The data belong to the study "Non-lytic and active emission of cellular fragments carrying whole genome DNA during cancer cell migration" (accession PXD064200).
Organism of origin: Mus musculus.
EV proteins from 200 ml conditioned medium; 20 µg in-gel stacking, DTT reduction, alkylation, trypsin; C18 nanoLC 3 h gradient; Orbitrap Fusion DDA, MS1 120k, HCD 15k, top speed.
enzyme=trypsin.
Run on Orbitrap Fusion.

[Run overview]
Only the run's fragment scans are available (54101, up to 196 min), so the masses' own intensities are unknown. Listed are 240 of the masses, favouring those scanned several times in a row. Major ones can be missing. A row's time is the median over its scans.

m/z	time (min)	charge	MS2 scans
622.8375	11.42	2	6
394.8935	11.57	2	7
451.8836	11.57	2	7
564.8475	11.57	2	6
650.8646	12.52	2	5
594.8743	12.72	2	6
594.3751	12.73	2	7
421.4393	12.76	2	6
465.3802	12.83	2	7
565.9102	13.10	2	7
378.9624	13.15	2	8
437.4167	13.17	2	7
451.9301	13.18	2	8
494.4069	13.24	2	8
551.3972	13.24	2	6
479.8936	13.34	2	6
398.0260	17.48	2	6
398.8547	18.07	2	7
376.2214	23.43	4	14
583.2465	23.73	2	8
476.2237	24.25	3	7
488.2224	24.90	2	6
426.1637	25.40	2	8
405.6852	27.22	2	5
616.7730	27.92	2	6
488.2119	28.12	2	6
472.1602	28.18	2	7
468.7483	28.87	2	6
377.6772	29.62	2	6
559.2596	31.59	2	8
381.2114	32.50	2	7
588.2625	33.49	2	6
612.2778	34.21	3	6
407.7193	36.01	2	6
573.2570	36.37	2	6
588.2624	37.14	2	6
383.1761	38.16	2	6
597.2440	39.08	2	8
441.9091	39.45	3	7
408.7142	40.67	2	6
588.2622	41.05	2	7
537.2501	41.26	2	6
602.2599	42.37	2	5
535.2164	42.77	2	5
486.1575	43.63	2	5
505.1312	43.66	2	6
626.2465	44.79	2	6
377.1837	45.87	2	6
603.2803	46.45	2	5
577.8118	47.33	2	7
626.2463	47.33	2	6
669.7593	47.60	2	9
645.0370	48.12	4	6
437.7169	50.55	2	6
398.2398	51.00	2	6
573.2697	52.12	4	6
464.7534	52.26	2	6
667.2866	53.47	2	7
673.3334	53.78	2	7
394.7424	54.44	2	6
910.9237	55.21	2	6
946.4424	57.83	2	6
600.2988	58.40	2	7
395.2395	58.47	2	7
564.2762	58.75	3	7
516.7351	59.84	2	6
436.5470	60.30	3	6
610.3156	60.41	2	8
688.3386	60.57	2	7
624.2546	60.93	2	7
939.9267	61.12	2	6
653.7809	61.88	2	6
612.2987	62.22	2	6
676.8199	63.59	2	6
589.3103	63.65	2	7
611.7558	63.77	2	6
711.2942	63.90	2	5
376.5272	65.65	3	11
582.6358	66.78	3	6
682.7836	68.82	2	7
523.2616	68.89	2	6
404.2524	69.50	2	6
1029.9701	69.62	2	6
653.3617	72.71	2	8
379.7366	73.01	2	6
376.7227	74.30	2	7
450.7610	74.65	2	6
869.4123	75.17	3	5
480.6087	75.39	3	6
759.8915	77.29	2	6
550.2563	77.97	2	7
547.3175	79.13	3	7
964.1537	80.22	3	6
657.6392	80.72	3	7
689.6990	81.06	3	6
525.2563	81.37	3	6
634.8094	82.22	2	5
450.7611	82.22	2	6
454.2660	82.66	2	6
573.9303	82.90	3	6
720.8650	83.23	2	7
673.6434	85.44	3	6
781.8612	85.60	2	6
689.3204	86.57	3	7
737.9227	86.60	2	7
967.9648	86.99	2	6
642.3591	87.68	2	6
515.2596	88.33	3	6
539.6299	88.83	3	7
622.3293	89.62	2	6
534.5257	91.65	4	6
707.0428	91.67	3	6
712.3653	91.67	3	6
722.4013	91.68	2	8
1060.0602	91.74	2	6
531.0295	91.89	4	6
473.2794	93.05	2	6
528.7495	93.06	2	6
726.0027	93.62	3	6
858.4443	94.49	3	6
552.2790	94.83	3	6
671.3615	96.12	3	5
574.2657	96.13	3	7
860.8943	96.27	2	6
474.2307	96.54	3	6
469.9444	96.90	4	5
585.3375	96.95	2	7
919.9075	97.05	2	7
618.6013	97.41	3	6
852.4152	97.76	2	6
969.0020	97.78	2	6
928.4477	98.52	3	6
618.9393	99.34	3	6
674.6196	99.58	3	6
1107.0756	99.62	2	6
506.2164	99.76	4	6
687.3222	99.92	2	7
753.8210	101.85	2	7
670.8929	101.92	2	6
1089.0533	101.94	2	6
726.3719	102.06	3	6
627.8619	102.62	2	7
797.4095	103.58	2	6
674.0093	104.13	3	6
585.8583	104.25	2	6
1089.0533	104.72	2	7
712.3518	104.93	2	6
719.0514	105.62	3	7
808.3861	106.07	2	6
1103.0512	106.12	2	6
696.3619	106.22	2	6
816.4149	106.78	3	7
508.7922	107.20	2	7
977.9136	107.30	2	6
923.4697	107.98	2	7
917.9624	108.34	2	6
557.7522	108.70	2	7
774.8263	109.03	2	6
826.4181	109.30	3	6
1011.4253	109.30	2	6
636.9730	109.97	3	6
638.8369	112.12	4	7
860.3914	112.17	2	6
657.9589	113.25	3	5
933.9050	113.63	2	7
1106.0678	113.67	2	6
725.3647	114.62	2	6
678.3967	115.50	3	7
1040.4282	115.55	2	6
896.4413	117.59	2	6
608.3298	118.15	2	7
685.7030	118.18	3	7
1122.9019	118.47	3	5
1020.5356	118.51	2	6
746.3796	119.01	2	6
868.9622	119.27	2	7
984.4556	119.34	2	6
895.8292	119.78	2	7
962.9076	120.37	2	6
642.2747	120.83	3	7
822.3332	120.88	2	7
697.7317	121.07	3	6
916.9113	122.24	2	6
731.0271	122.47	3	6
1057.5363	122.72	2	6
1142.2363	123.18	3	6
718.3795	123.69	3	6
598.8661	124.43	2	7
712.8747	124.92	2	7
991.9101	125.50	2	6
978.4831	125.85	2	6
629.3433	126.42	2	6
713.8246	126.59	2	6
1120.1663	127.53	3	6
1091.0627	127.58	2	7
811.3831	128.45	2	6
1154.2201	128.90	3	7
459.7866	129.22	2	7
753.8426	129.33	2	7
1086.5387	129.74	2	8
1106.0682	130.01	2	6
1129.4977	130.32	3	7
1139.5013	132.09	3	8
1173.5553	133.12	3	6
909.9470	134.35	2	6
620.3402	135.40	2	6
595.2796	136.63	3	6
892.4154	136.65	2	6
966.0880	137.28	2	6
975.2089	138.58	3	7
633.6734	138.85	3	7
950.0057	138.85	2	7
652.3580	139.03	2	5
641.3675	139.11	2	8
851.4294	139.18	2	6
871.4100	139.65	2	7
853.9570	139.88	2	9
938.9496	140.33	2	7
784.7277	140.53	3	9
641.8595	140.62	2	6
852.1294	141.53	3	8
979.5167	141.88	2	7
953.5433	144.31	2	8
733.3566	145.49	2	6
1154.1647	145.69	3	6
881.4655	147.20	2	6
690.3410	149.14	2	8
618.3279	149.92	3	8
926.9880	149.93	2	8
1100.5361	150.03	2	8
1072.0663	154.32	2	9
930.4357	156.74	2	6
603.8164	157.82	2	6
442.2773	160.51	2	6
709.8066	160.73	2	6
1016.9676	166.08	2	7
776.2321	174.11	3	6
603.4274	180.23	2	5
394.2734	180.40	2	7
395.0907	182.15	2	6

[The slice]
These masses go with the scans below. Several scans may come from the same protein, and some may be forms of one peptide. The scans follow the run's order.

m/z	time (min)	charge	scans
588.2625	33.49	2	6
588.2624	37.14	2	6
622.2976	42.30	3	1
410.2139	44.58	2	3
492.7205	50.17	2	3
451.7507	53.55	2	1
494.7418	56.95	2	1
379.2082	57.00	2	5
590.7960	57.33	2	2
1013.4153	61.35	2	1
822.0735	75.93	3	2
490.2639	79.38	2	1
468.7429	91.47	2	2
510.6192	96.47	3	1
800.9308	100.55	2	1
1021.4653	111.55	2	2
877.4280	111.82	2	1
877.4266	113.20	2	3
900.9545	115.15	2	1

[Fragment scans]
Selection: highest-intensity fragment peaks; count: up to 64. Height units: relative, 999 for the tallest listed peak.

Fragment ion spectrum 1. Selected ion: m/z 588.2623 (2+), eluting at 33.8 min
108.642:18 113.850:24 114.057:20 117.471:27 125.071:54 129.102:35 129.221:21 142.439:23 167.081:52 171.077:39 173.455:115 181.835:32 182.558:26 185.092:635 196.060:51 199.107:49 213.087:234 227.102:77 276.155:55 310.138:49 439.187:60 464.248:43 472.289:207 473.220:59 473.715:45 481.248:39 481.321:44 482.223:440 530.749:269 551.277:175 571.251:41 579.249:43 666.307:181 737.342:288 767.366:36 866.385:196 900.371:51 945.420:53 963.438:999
Identified fragments: a2 (185.092), b2-NH3 (196.060), int TP (199.107), b2 (213.087), b3 (310.138), y9-H2O^2 (473.220), y9^2 (482.223), y8 (866.385), y9-H2O (945.420), y9 (963.438)
Candidate sequences:
1. (pyro)-QTPTEASSSER (confidence 55%)
Protein: TSC22 domain family protein 1 (Tsc22d1, P62500), if the peptide is right

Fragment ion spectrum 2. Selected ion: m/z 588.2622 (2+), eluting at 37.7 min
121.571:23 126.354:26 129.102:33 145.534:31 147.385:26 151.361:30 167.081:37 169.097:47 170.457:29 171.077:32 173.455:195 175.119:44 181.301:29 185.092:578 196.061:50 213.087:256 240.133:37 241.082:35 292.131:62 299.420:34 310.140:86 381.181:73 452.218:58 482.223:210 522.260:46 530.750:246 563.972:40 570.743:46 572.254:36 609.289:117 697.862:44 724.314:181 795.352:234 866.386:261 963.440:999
Identified fragments: y1 (175.119), a2 (185.092), b2-NH3 (196.061), b2 (213.087), b3-H2O (292.131), b3 (310.140), y9^2 (482.223), y8 (866.386), y9 (963.440)
Candidate sequences:
1. (pyro)-QTPTEASSSER (confidence 85%)
Protein: TSC22 domain family protein 1 (Tsc22d1, P62500)

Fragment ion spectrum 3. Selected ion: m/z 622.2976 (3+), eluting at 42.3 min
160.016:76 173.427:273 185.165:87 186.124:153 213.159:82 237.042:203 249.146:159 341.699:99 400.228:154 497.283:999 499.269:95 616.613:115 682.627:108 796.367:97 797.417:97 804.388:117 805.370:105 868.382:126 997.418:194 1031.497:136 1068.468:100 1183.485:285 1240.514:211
Identified fragments: int GK (186.124), y4^2 (249.146), y6^2 (341.699), y3 (400.228), y4 (497.283), parent-NH3^3 (616.613), y7 (797.417), b8 (868.382), b9 (997.418), b10 (1068.468), b11 (1183.485), b12 (1240.514)
Candidate sequences:
1. (fo)-SPGTRPEDEADGKPPQR (confidence 20%)
2. S(fo)PGTRPEDEADGKPPQR (confidence 10%)
Protein: Sodium- and chloride-dependent taurine transporter (Slc6a6, O35316), if the peptide is right

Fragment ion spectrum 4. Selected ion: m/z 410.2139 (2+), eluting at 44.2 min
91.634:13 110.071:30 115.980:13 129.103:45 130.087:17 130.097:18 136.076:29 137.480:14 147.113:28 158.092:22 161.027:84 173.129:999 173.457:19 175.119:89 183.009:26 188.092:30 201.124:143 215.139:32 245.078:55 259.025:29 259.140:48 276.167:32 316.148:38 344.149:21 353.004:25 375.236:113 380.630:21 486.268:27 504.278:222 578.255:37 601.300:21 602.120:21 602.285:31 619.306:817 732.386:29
Identified fragments: y1-NH3 (158.092), a2 (173.129), y1 (175.119), b2 (201.124), int DE (245.078), y2-NH3 (259.140), y2 (276.167), b3 (316.148), int DEV (344.149), y3 (375.236), y4-H2O (486.268), y4 (504.278), y5-H2O (601.300), y5-NH3 (602.285), y5 (619.306), y6 (732.386)
Candidate sequences:
1. SLDEVTR (confidence 99%)
Protein: Phospholipid scramblase 2 (Plscr2, Q9DCW2)

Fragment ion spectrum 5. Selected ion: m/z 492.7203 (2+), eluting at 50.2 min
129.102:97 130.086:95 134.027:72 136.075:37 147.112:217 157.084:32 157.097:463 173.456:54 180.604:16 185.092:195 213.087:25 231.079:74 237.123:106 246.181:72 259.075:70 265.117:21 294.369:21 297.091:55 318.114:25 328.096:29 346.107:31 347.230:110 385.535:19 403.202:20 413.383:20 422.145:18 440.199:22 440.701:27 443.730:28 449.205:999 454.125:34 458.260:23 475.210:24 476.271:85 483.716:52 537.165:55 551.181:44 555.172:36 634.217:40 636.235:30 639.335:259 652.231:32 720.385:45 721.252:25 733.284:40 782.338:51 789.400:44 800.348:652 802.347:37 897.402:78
Identified fragments: y1-H2O (129.102), y1-NH3 (130.086), imm. Y (136.075), y1 (147.112), a2 (157.097), b2 (185.092), int PC(cm)-CO (231.079), y2 (246.181), int PC(cm) (259.075), a3 (318.114), b3-H2O (328.096), b3 (346.107), y3 (347.230), y7-H2O^2 (440.199), y7^2 (449.205), int C(cm)YE (454.125), y4-H2O (458.260), y4 (476.271), parent-H2O^2 (483.716), int PC(cm)YE (551.181), int C(cm)YET (555.172), y5 (639.335), int PC(cm)YET (652.231), b6-H2O (721.252), y6-H2O (782.338), y6 (800.348), y7 (897.402)
Candidate sequences:
1. SPC(cm)YETVK (confidence 99%)
Protein: Tetraspanin-4 (Tspan4, Q9DCK3)

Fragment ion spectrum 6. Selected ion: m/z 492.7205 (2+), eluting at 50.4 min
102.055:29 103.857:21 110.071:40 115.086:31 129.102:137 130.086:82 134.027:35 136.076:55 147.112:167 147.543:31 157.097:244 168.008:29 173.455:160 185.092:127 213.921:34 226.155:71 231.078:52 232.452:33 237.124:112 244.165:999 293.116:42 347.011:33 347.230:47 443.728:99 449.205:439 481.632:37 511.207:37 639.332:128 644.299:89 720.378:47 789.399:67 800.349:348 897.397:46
Same precursor as scan 5 and at about the same time. Recurring here: that scan's b2, y1, y3, y5, y6, y7 and y7^2.
Identified fragments: imm. E (102.055), y1-H2O (129.102), y1-NH3 (130.086), imm. Y (136.076), y1 (147.112), a2 (157.097), b2 (185.092), y3 (347.230), y7^2 (449.205), y5 (639.332), y6 (800.349), y7 (897.397)
Candidate sequences:
1. SPC(cm)YETVK (confidence 98%)
Protein: Tetraspanin-4 (Tspan4, Q9DCK3)

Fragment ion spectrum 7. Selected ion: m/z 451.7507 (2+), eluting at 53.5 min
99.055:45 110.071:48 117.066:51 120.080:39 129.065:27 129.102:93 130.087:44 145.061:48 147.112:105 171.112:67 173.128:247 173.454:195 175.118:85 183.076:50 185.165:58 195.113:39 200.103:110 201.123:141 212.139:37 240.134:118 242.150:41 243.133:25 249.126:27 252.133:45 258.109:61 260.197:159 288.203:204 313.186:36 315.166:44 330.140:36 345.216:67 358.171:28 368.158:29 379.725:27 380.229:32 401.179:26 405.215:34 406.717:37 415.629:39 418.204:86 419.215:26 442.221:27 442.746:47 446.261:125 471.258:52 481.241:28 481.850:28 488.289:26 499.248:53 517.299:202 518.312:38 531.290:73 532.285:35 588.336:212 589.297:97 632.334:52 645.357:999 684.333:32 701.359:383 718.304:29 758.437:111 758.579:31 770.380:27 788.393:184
Identified fragments: a2 (117.066), int GA (129.065), y1-H2O (129.102), y1-NH3 (130.087), b2 (145.061), y1 (147.112), int LG (171.112), int SL-CO (173.128), int GAA (200.103), int SL (201.123), b3-H2O (240.134), int LGA (242.150), int EL (243.133), int AGE (258.109), y2 (260.197), int LGAA (313.186), b4 (315.166), y8^2 (379.725), parent-H2O^2 (442.746), y4 (446.261), y5 (517.299), y6 (588.336), y7 (645.357), y8 (758.437)
Candidate sequences:
1. GSLGAAGELK (confidence 99%)
Protein: AHNAK nucleoprotein (Ahnak, E9Q616)

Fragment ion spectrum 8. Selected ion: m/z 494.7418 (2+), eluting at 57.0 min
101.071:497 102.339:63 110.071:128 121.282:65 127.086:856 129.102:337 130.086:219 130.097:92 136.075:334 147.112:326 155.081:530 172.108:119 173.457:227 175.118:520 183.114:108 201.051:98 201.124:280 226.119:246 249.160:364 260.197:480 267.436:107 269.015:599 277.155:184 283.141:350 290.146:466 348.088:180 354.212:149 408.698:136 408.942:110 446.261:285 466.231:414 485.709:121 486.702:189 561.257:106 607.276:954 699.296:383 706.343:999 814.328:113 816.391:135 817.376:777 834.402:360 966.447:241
Identified fragments: imm. Q (101.071), a2 (127.086), y1-H2O (129.102), y1-NH3 (130.086), y1 (147.112), b2 (155.081), int PQ (226.119), y2 (260.197), b3 (283.141), int C(cm)GE (348.088), y7-H2O^2 (408.698), y4 (446.261), y8^2 (466.231), y5 (607.276), y6 (706.343), y7-H2O (816.391), y7-NH3 (817.376), y7 (834.402)
Candidate sequences:
1. GPQVC(cm)GELK (confidence 99%)
Protein: AHNAK nucleoprotein (Ahnak, E9Q616)

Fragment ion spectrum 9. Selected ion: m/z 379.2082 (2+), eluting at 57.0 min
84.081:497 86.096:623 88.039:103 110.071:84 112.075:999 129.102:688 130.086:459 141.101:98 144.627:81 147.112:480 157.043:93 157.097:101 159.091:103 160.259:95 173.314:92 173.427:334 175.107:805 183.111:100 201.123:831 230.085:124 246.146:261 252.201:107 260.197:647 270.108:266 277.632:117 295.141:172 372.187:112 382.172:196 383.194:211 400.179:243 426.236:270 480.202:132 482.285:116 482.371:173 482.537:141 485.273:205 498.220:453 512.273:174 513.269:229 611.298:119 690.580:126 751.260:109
Identified fragments: imm. K-NH3 (84.081), imm. L/I (86.096), imm. D (88.039), y1-H2O (129.102), y1-NH3 (130.086), y1 (147.112), y2 (260.197), b3 (270.108), b4 (383.194), b5-H2O (480.202), b5 (498.220), b6 (611.298)
Candidate sequences:
1. GPDIDIK (confidence 50%)

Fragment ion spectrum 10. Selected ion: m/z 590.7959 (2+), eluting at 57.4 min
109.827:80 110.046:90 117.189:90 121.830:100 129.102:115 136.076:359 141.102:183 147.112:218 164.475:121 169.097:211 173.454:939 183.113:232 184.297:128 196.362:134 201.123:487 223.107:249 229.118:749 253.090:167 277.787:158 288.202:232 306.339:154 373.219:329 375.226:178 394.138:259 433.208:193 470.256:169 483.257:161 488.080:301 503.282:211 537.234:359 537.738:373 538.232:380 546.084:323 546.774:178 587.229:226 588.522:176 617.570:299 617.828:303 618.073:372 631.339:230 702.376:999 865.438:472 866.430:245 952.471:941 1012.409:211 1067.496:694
Identified fragments: y1-H2O (129.102), imm. Y (136.076), y1 (147.112), a2 (201.123), b2 (229.118), y3 (375.226), y4 (503.282), y5 (631.339), y6 (702.376), y7 (865.438), y8 (952.471), y9 (1067.496)
Candidate sequences:
1. IDSYAQQDLK (confidence 99%)
Protein: Tetraspanin-4 (Tspan4, Q9DCK3)

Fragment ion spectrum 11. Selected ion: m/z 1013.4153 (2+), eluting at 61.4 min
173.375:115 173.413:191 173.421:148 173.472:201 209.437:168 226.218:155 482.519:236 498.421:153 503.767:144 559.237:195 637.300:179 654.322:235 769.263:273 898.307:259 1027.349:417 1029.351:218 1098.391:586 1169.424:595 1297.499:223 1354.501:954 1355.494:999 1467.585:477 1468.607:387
Identified fragments: b7-H2O (654.322), y6 (769.263), y7 (898.307), y8 (1027.349), y9 (1098.391), y10 (1169.424), y11 (1297.499), y12 (1354.501), y12+i (1355.494), y13 (1467.585)
Candidate sequences:
1. SGTGQQLGQAAEESNC(cm)C(cm)AR (confidence 90%)
Protein: Phospholipid scramblase 3 (Plscr3, Q9JIZ9)

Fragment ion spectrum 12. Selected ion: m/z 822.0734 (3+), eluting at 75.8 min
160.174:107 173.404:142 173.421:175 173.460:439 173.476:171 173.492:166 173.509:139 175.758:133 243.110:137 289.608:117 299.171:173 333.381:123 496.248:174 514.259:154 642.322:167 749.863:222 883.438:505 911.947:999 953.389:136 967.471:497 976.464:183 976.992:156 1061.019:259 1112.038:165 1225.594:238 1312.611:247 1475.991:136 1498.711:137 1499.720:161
Identified fragments: b3 (243.110), int GLQ (299.171), b6-H2O (496.248), b6 (514.259), b7 (642.322), y15^2 (749.863), y18^2 (883.438), y19^2 (911.947), y20-NH3^2 (967.471), y22^2 (1061.019), y12 (1225.594), y13 (1312.611), y15 (1498.711), y15+i (1499.720)
Candidate sequences:
1. GGQTGLQGPGLSVSGPQGHLESESGK (confidence 90%)
Protein: AHNAK nucleoprotein (Ahnak, E9Q616)

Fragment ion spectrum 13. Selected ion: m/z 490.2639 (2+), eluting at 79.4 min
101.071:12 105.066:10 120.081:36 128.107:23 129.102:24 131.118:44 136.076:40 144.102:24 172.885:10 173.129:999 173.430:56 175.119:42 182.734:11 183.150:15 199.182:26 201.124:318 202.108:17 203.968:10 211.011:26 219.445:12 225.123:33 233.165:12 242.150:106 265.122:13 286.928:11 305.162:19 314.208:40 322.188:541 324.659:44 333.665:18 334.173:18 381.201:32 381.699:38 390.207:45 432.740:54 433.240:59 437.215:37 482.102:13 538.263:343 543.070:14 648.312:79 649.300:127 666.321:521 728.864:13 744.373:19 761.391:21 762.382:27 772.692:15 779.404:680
Identified fragments: imm. Q (101.071), imm. F (120.081), a2 (173.129), y1 (175.119), b2 (201.124), int IQ (242.150), y2-NH3 (305.162), b3 (314.208), y2 (322.188), y5-H2O^2 (324.659), y5^2 (333.665), y6-H2O^2 (381.201), y6^2 (390.207), y3 (437.215), y4 (538.263), y5-H2O (648.312), y5-NH3 (649.300), y5 (666.321), y6-H2O (761.391), y6-NH3 (762.382), y6 (779.404)
Candidate sequences:
1. SIIQTDFR (confidence 99%)
Protein: Tetraspanin-4 (Tspan4, Q9DCK3)

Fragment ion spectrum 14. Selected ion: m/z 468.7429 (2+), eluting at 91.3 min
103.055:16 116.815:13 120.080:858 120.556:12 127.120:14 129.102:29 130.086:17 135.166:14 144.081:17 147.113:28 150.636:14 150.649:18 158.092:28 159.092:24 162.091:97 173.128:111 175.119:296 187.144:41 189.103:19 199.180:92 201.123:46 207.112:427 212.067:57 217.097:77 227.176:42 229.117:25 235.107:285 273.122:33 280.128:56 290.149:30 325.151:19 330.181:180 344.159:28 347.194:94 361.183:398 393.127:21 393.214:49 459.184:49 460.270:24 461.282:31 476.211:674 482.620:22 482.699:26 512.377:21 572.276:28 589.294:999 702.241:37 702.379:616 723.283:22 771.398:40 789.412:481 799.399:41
Identified fragments: imm. F (120.080), y1-NH3 (158.092), int SI-CO (173.128), y1 (175.119), int IL-CO (199.180), int SI (201.123), a2 (207.112), b2-H2O (217.097), int IL (227.176), int LD (229.117), b2 (235.107), y2-NH3 (273.122), y2 (290.149), b3-H2O (330.181), y3-NH3 (344.159), y3 (361.183), y4-NH3 (459.184), y4 (476.211), y5 (589.294), y6 (702.379), y7-H2O (771.398), y7 (789.412)
Candidate sequences:
1. FSILDADR (confidence 99%)
Protein: Phospholipid scramblase 3 (Plscr3, Q9JIZ9)

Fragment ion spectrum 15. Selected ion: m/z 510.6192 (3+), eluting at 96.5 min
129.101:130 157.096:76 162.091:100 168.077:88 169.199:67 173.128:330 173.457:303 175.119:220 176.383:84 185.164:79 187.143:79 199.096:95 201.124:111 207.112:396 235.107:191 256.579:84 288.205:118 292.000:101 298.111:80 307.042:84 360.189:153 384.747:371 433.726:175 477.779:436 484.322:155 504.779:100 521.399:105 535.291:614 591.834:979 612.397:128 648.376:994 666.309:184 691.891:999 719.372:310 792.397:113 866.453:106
Identified fragments: int SI-CO (173.128), y1 (175.119), int SI (201.124), a2 (207.112), b2 (235.107), y2 (288.205), y6^2 (384.747), y8^2 (477.779), y4 (484.322), y9^2 (535.291), y10^2 (591.834), y11^2 (648.376), y12^2 (691.891)
Candidate sequences:
1. FSILDADRQPVLR (confidence 99%)
Protein: Phospholipid scramblase 3 (Plscr3, Q9JIZ9)

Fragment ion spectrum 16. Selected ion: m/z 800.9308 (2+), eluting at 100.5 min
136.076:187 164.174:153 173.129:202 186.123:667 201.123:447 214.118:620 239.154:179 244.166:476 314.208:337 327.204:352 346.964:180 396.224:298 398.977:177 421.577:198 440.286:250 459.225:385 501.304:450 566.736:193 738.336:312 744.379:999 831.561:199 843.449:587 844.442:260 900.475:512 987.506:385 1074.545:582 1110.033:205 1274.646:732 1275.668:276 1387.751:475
Identified fragments: int LS-CO (173.129), a2 (186.123), int LS (201.123), b2 (214.118), int LSL (314.208), b3 (327.204), b4-H2O (396.224), y5 (501.304), y8 (843.449), y9 (900.475), y10 (987.506), y11 (1074.545), y13 (1274.646), y14 (1387.751)
Candidate sequences:
1. NVLSLSSGIDNPGSLK (confidence 90%)
Protein: Sodium- and chloride-dependent taurine transporter (Slc6a6, O35316)

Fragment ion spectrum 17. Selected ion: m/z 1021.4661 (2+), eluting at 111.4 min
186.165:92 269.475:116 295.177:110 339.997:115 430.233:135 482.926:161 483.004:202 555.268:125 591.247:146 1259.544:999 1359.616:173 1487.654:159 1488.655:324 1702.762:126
Identified fragments: y4 (430.233), b6 (555.268), y5 (591.247), y11 (1259.544), y13 (1487.654)
Candidate sequences:
1. GPSVDVEVPDVDLEC(cm)PDAK (confidence 60%)
Protein: AHNAK nucleoprotein (Ahnak, E9Q616), if the peptide is right

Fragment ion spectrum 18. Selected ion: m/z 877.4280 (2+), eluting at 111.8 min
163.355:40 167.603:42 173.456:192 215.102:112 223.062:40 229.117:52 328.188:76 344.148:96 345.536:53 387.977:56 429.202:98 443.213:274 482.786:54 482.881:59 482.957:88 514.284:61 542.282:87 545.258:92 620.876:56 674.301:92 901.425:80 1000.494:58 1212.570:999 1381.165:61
Identified fragments: b2 (215.102), int DI (229.117), b3 (328.188), b4 (443.213), a5 (514.284), b5 (542.282), y5 (545.258), y6 (674.301), y8 (901.425), y9 (1000.494), y11 (1212.570)
Candidate sequences:
1. VDIDVPDVNIEGPDT(fo)K (confidence 85%)
Protein: AHNAK nucleoprotein (Ahnak, E9Q616)

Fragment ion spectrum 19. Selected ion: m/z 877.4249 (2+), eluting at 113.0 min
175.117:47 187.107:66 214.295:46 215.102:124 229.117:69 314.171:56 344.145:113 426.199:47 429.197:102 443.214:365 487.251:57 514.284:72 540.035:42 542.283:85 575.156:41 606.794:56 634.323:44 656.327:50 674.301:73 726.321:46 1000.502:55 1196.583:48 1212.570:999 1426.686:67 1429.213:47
Identified fragments: a2 (187.107), b2 (215.102), int DI (229.117), int DID (344.145), int PDVN (426.199), b4 (443.214), b5 (542.283), y11^2 (606.794), y12^2 (656.327), y6 (674.301), y9 (1000.502), y11 (1212.570), y13 (1426.686)
Candidate sequences:
1. VDIDVPDVNIEGPDT(fo)K (confidence 35%)
Protein: AHNAK nucleoprotein (Ahnak, E9Q616), if the peptide is right

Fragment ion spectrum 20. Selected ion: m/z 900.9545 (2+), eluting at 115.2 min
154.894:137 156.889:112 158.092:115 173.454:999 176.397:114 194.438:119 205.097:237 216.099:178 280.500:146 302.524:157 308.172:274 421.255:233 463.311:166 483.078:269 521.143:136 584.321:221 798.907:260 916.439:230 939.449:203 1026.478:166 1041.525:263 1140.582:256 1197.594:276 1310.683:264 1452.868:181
Identified fragments: y1 (205.097), b3 (308.172), b4 (421.255), b5 (584.321), b16^2 (798.907), b10 (1041.525), b11 (1140.582), b12 (1197.594), b13 (1310.683)
Candidate sequences:
1. GLHLYGTQGNVGLTNAW (confidence 99%)
Protein: Tetraspanin-4 (Tspan4, Q9DCK3)

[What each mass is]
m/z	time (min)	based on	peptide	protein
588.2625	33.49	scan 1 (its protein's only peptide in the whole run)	(pyro)-QTPTEASSSER (uncertain)	Tsc22d1, if the peptide is right (rests on one peptide)
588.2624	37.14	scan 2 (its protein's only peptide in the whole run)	(pyro)-QTPTEASSSER	Tsc22d1 (rests on one peptide)
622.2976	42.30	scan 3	(fo)-SPGTRPEDEADGKPPQR (only a guess)	Slc6a6, if the peptide is right
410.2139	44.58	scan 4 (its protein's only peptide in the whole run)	SLDEVTR	Plscr2 (rests on one peptide)
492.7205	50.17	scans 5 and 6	SPC(cm)YETVK	Tspan4
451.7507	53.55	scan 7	GSLGAAGELK	Ahnak
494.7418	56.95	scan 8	GPQVC(cm)GELK	Ahnak
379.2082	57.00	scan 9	GPDIDIK (uncertain)	-
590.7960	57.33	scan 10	IDSYAQQDLK	Tspan4
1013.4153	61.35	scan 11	SGTGQQLGQAAEESNC(cm)C(cm)AR	Plscr3
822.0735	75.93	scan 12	GGQTGLQGPGLSVSGPQGHLESESGK	Ahnak
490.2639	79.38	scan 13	SIIQTDFR	Tspan4
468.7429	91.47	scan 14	FSILDADR	Plscr3
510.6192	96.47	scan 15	FSILDADRQPVLR	Plscr3
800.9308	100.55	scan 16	NVLSLSSGIDNPGSLK	Slc6a6
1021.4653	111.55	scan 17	GPSVDVEVPDVDLEC(cm)PDAK (uncertain)	Ahnak, if the peptide is right
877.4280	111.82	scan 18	VDIDVPDVNIEGPDT(fo)K	Ahnak
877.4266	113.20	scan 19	VDIDVPDVNIEGPDT(fo)K (only a guess)	Ahnak, if the peptide is right
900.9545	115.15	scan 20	GLHLYGTQGNVGLTNAW	Tspan4

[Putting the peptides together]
- Scans 5, 6, 10, 13 and 20: 4 peptides of Tetraspanin-4 (Tspan4, Q9DCK3). These scans cover residues 111-120, 122-146 and 188-195 of its 238 residues.
- Scans 7, 8, 12 and 18: 4 peptides of AHNAK nucleoprotein (Ahnak, E9Q616). These scans cover residues 1539-1554, 5206-5214, 5243-5252 and 5403-5428 of its 5656 residues. Scans 17 and 19 may belong here too.
- Scans 11, 14 and 15: 3 peptides of Phospholipid scramblase 3 (Plscr3, Q9JIZ9). These scans cover residues 111-129 and 195-207 of its 296 residues.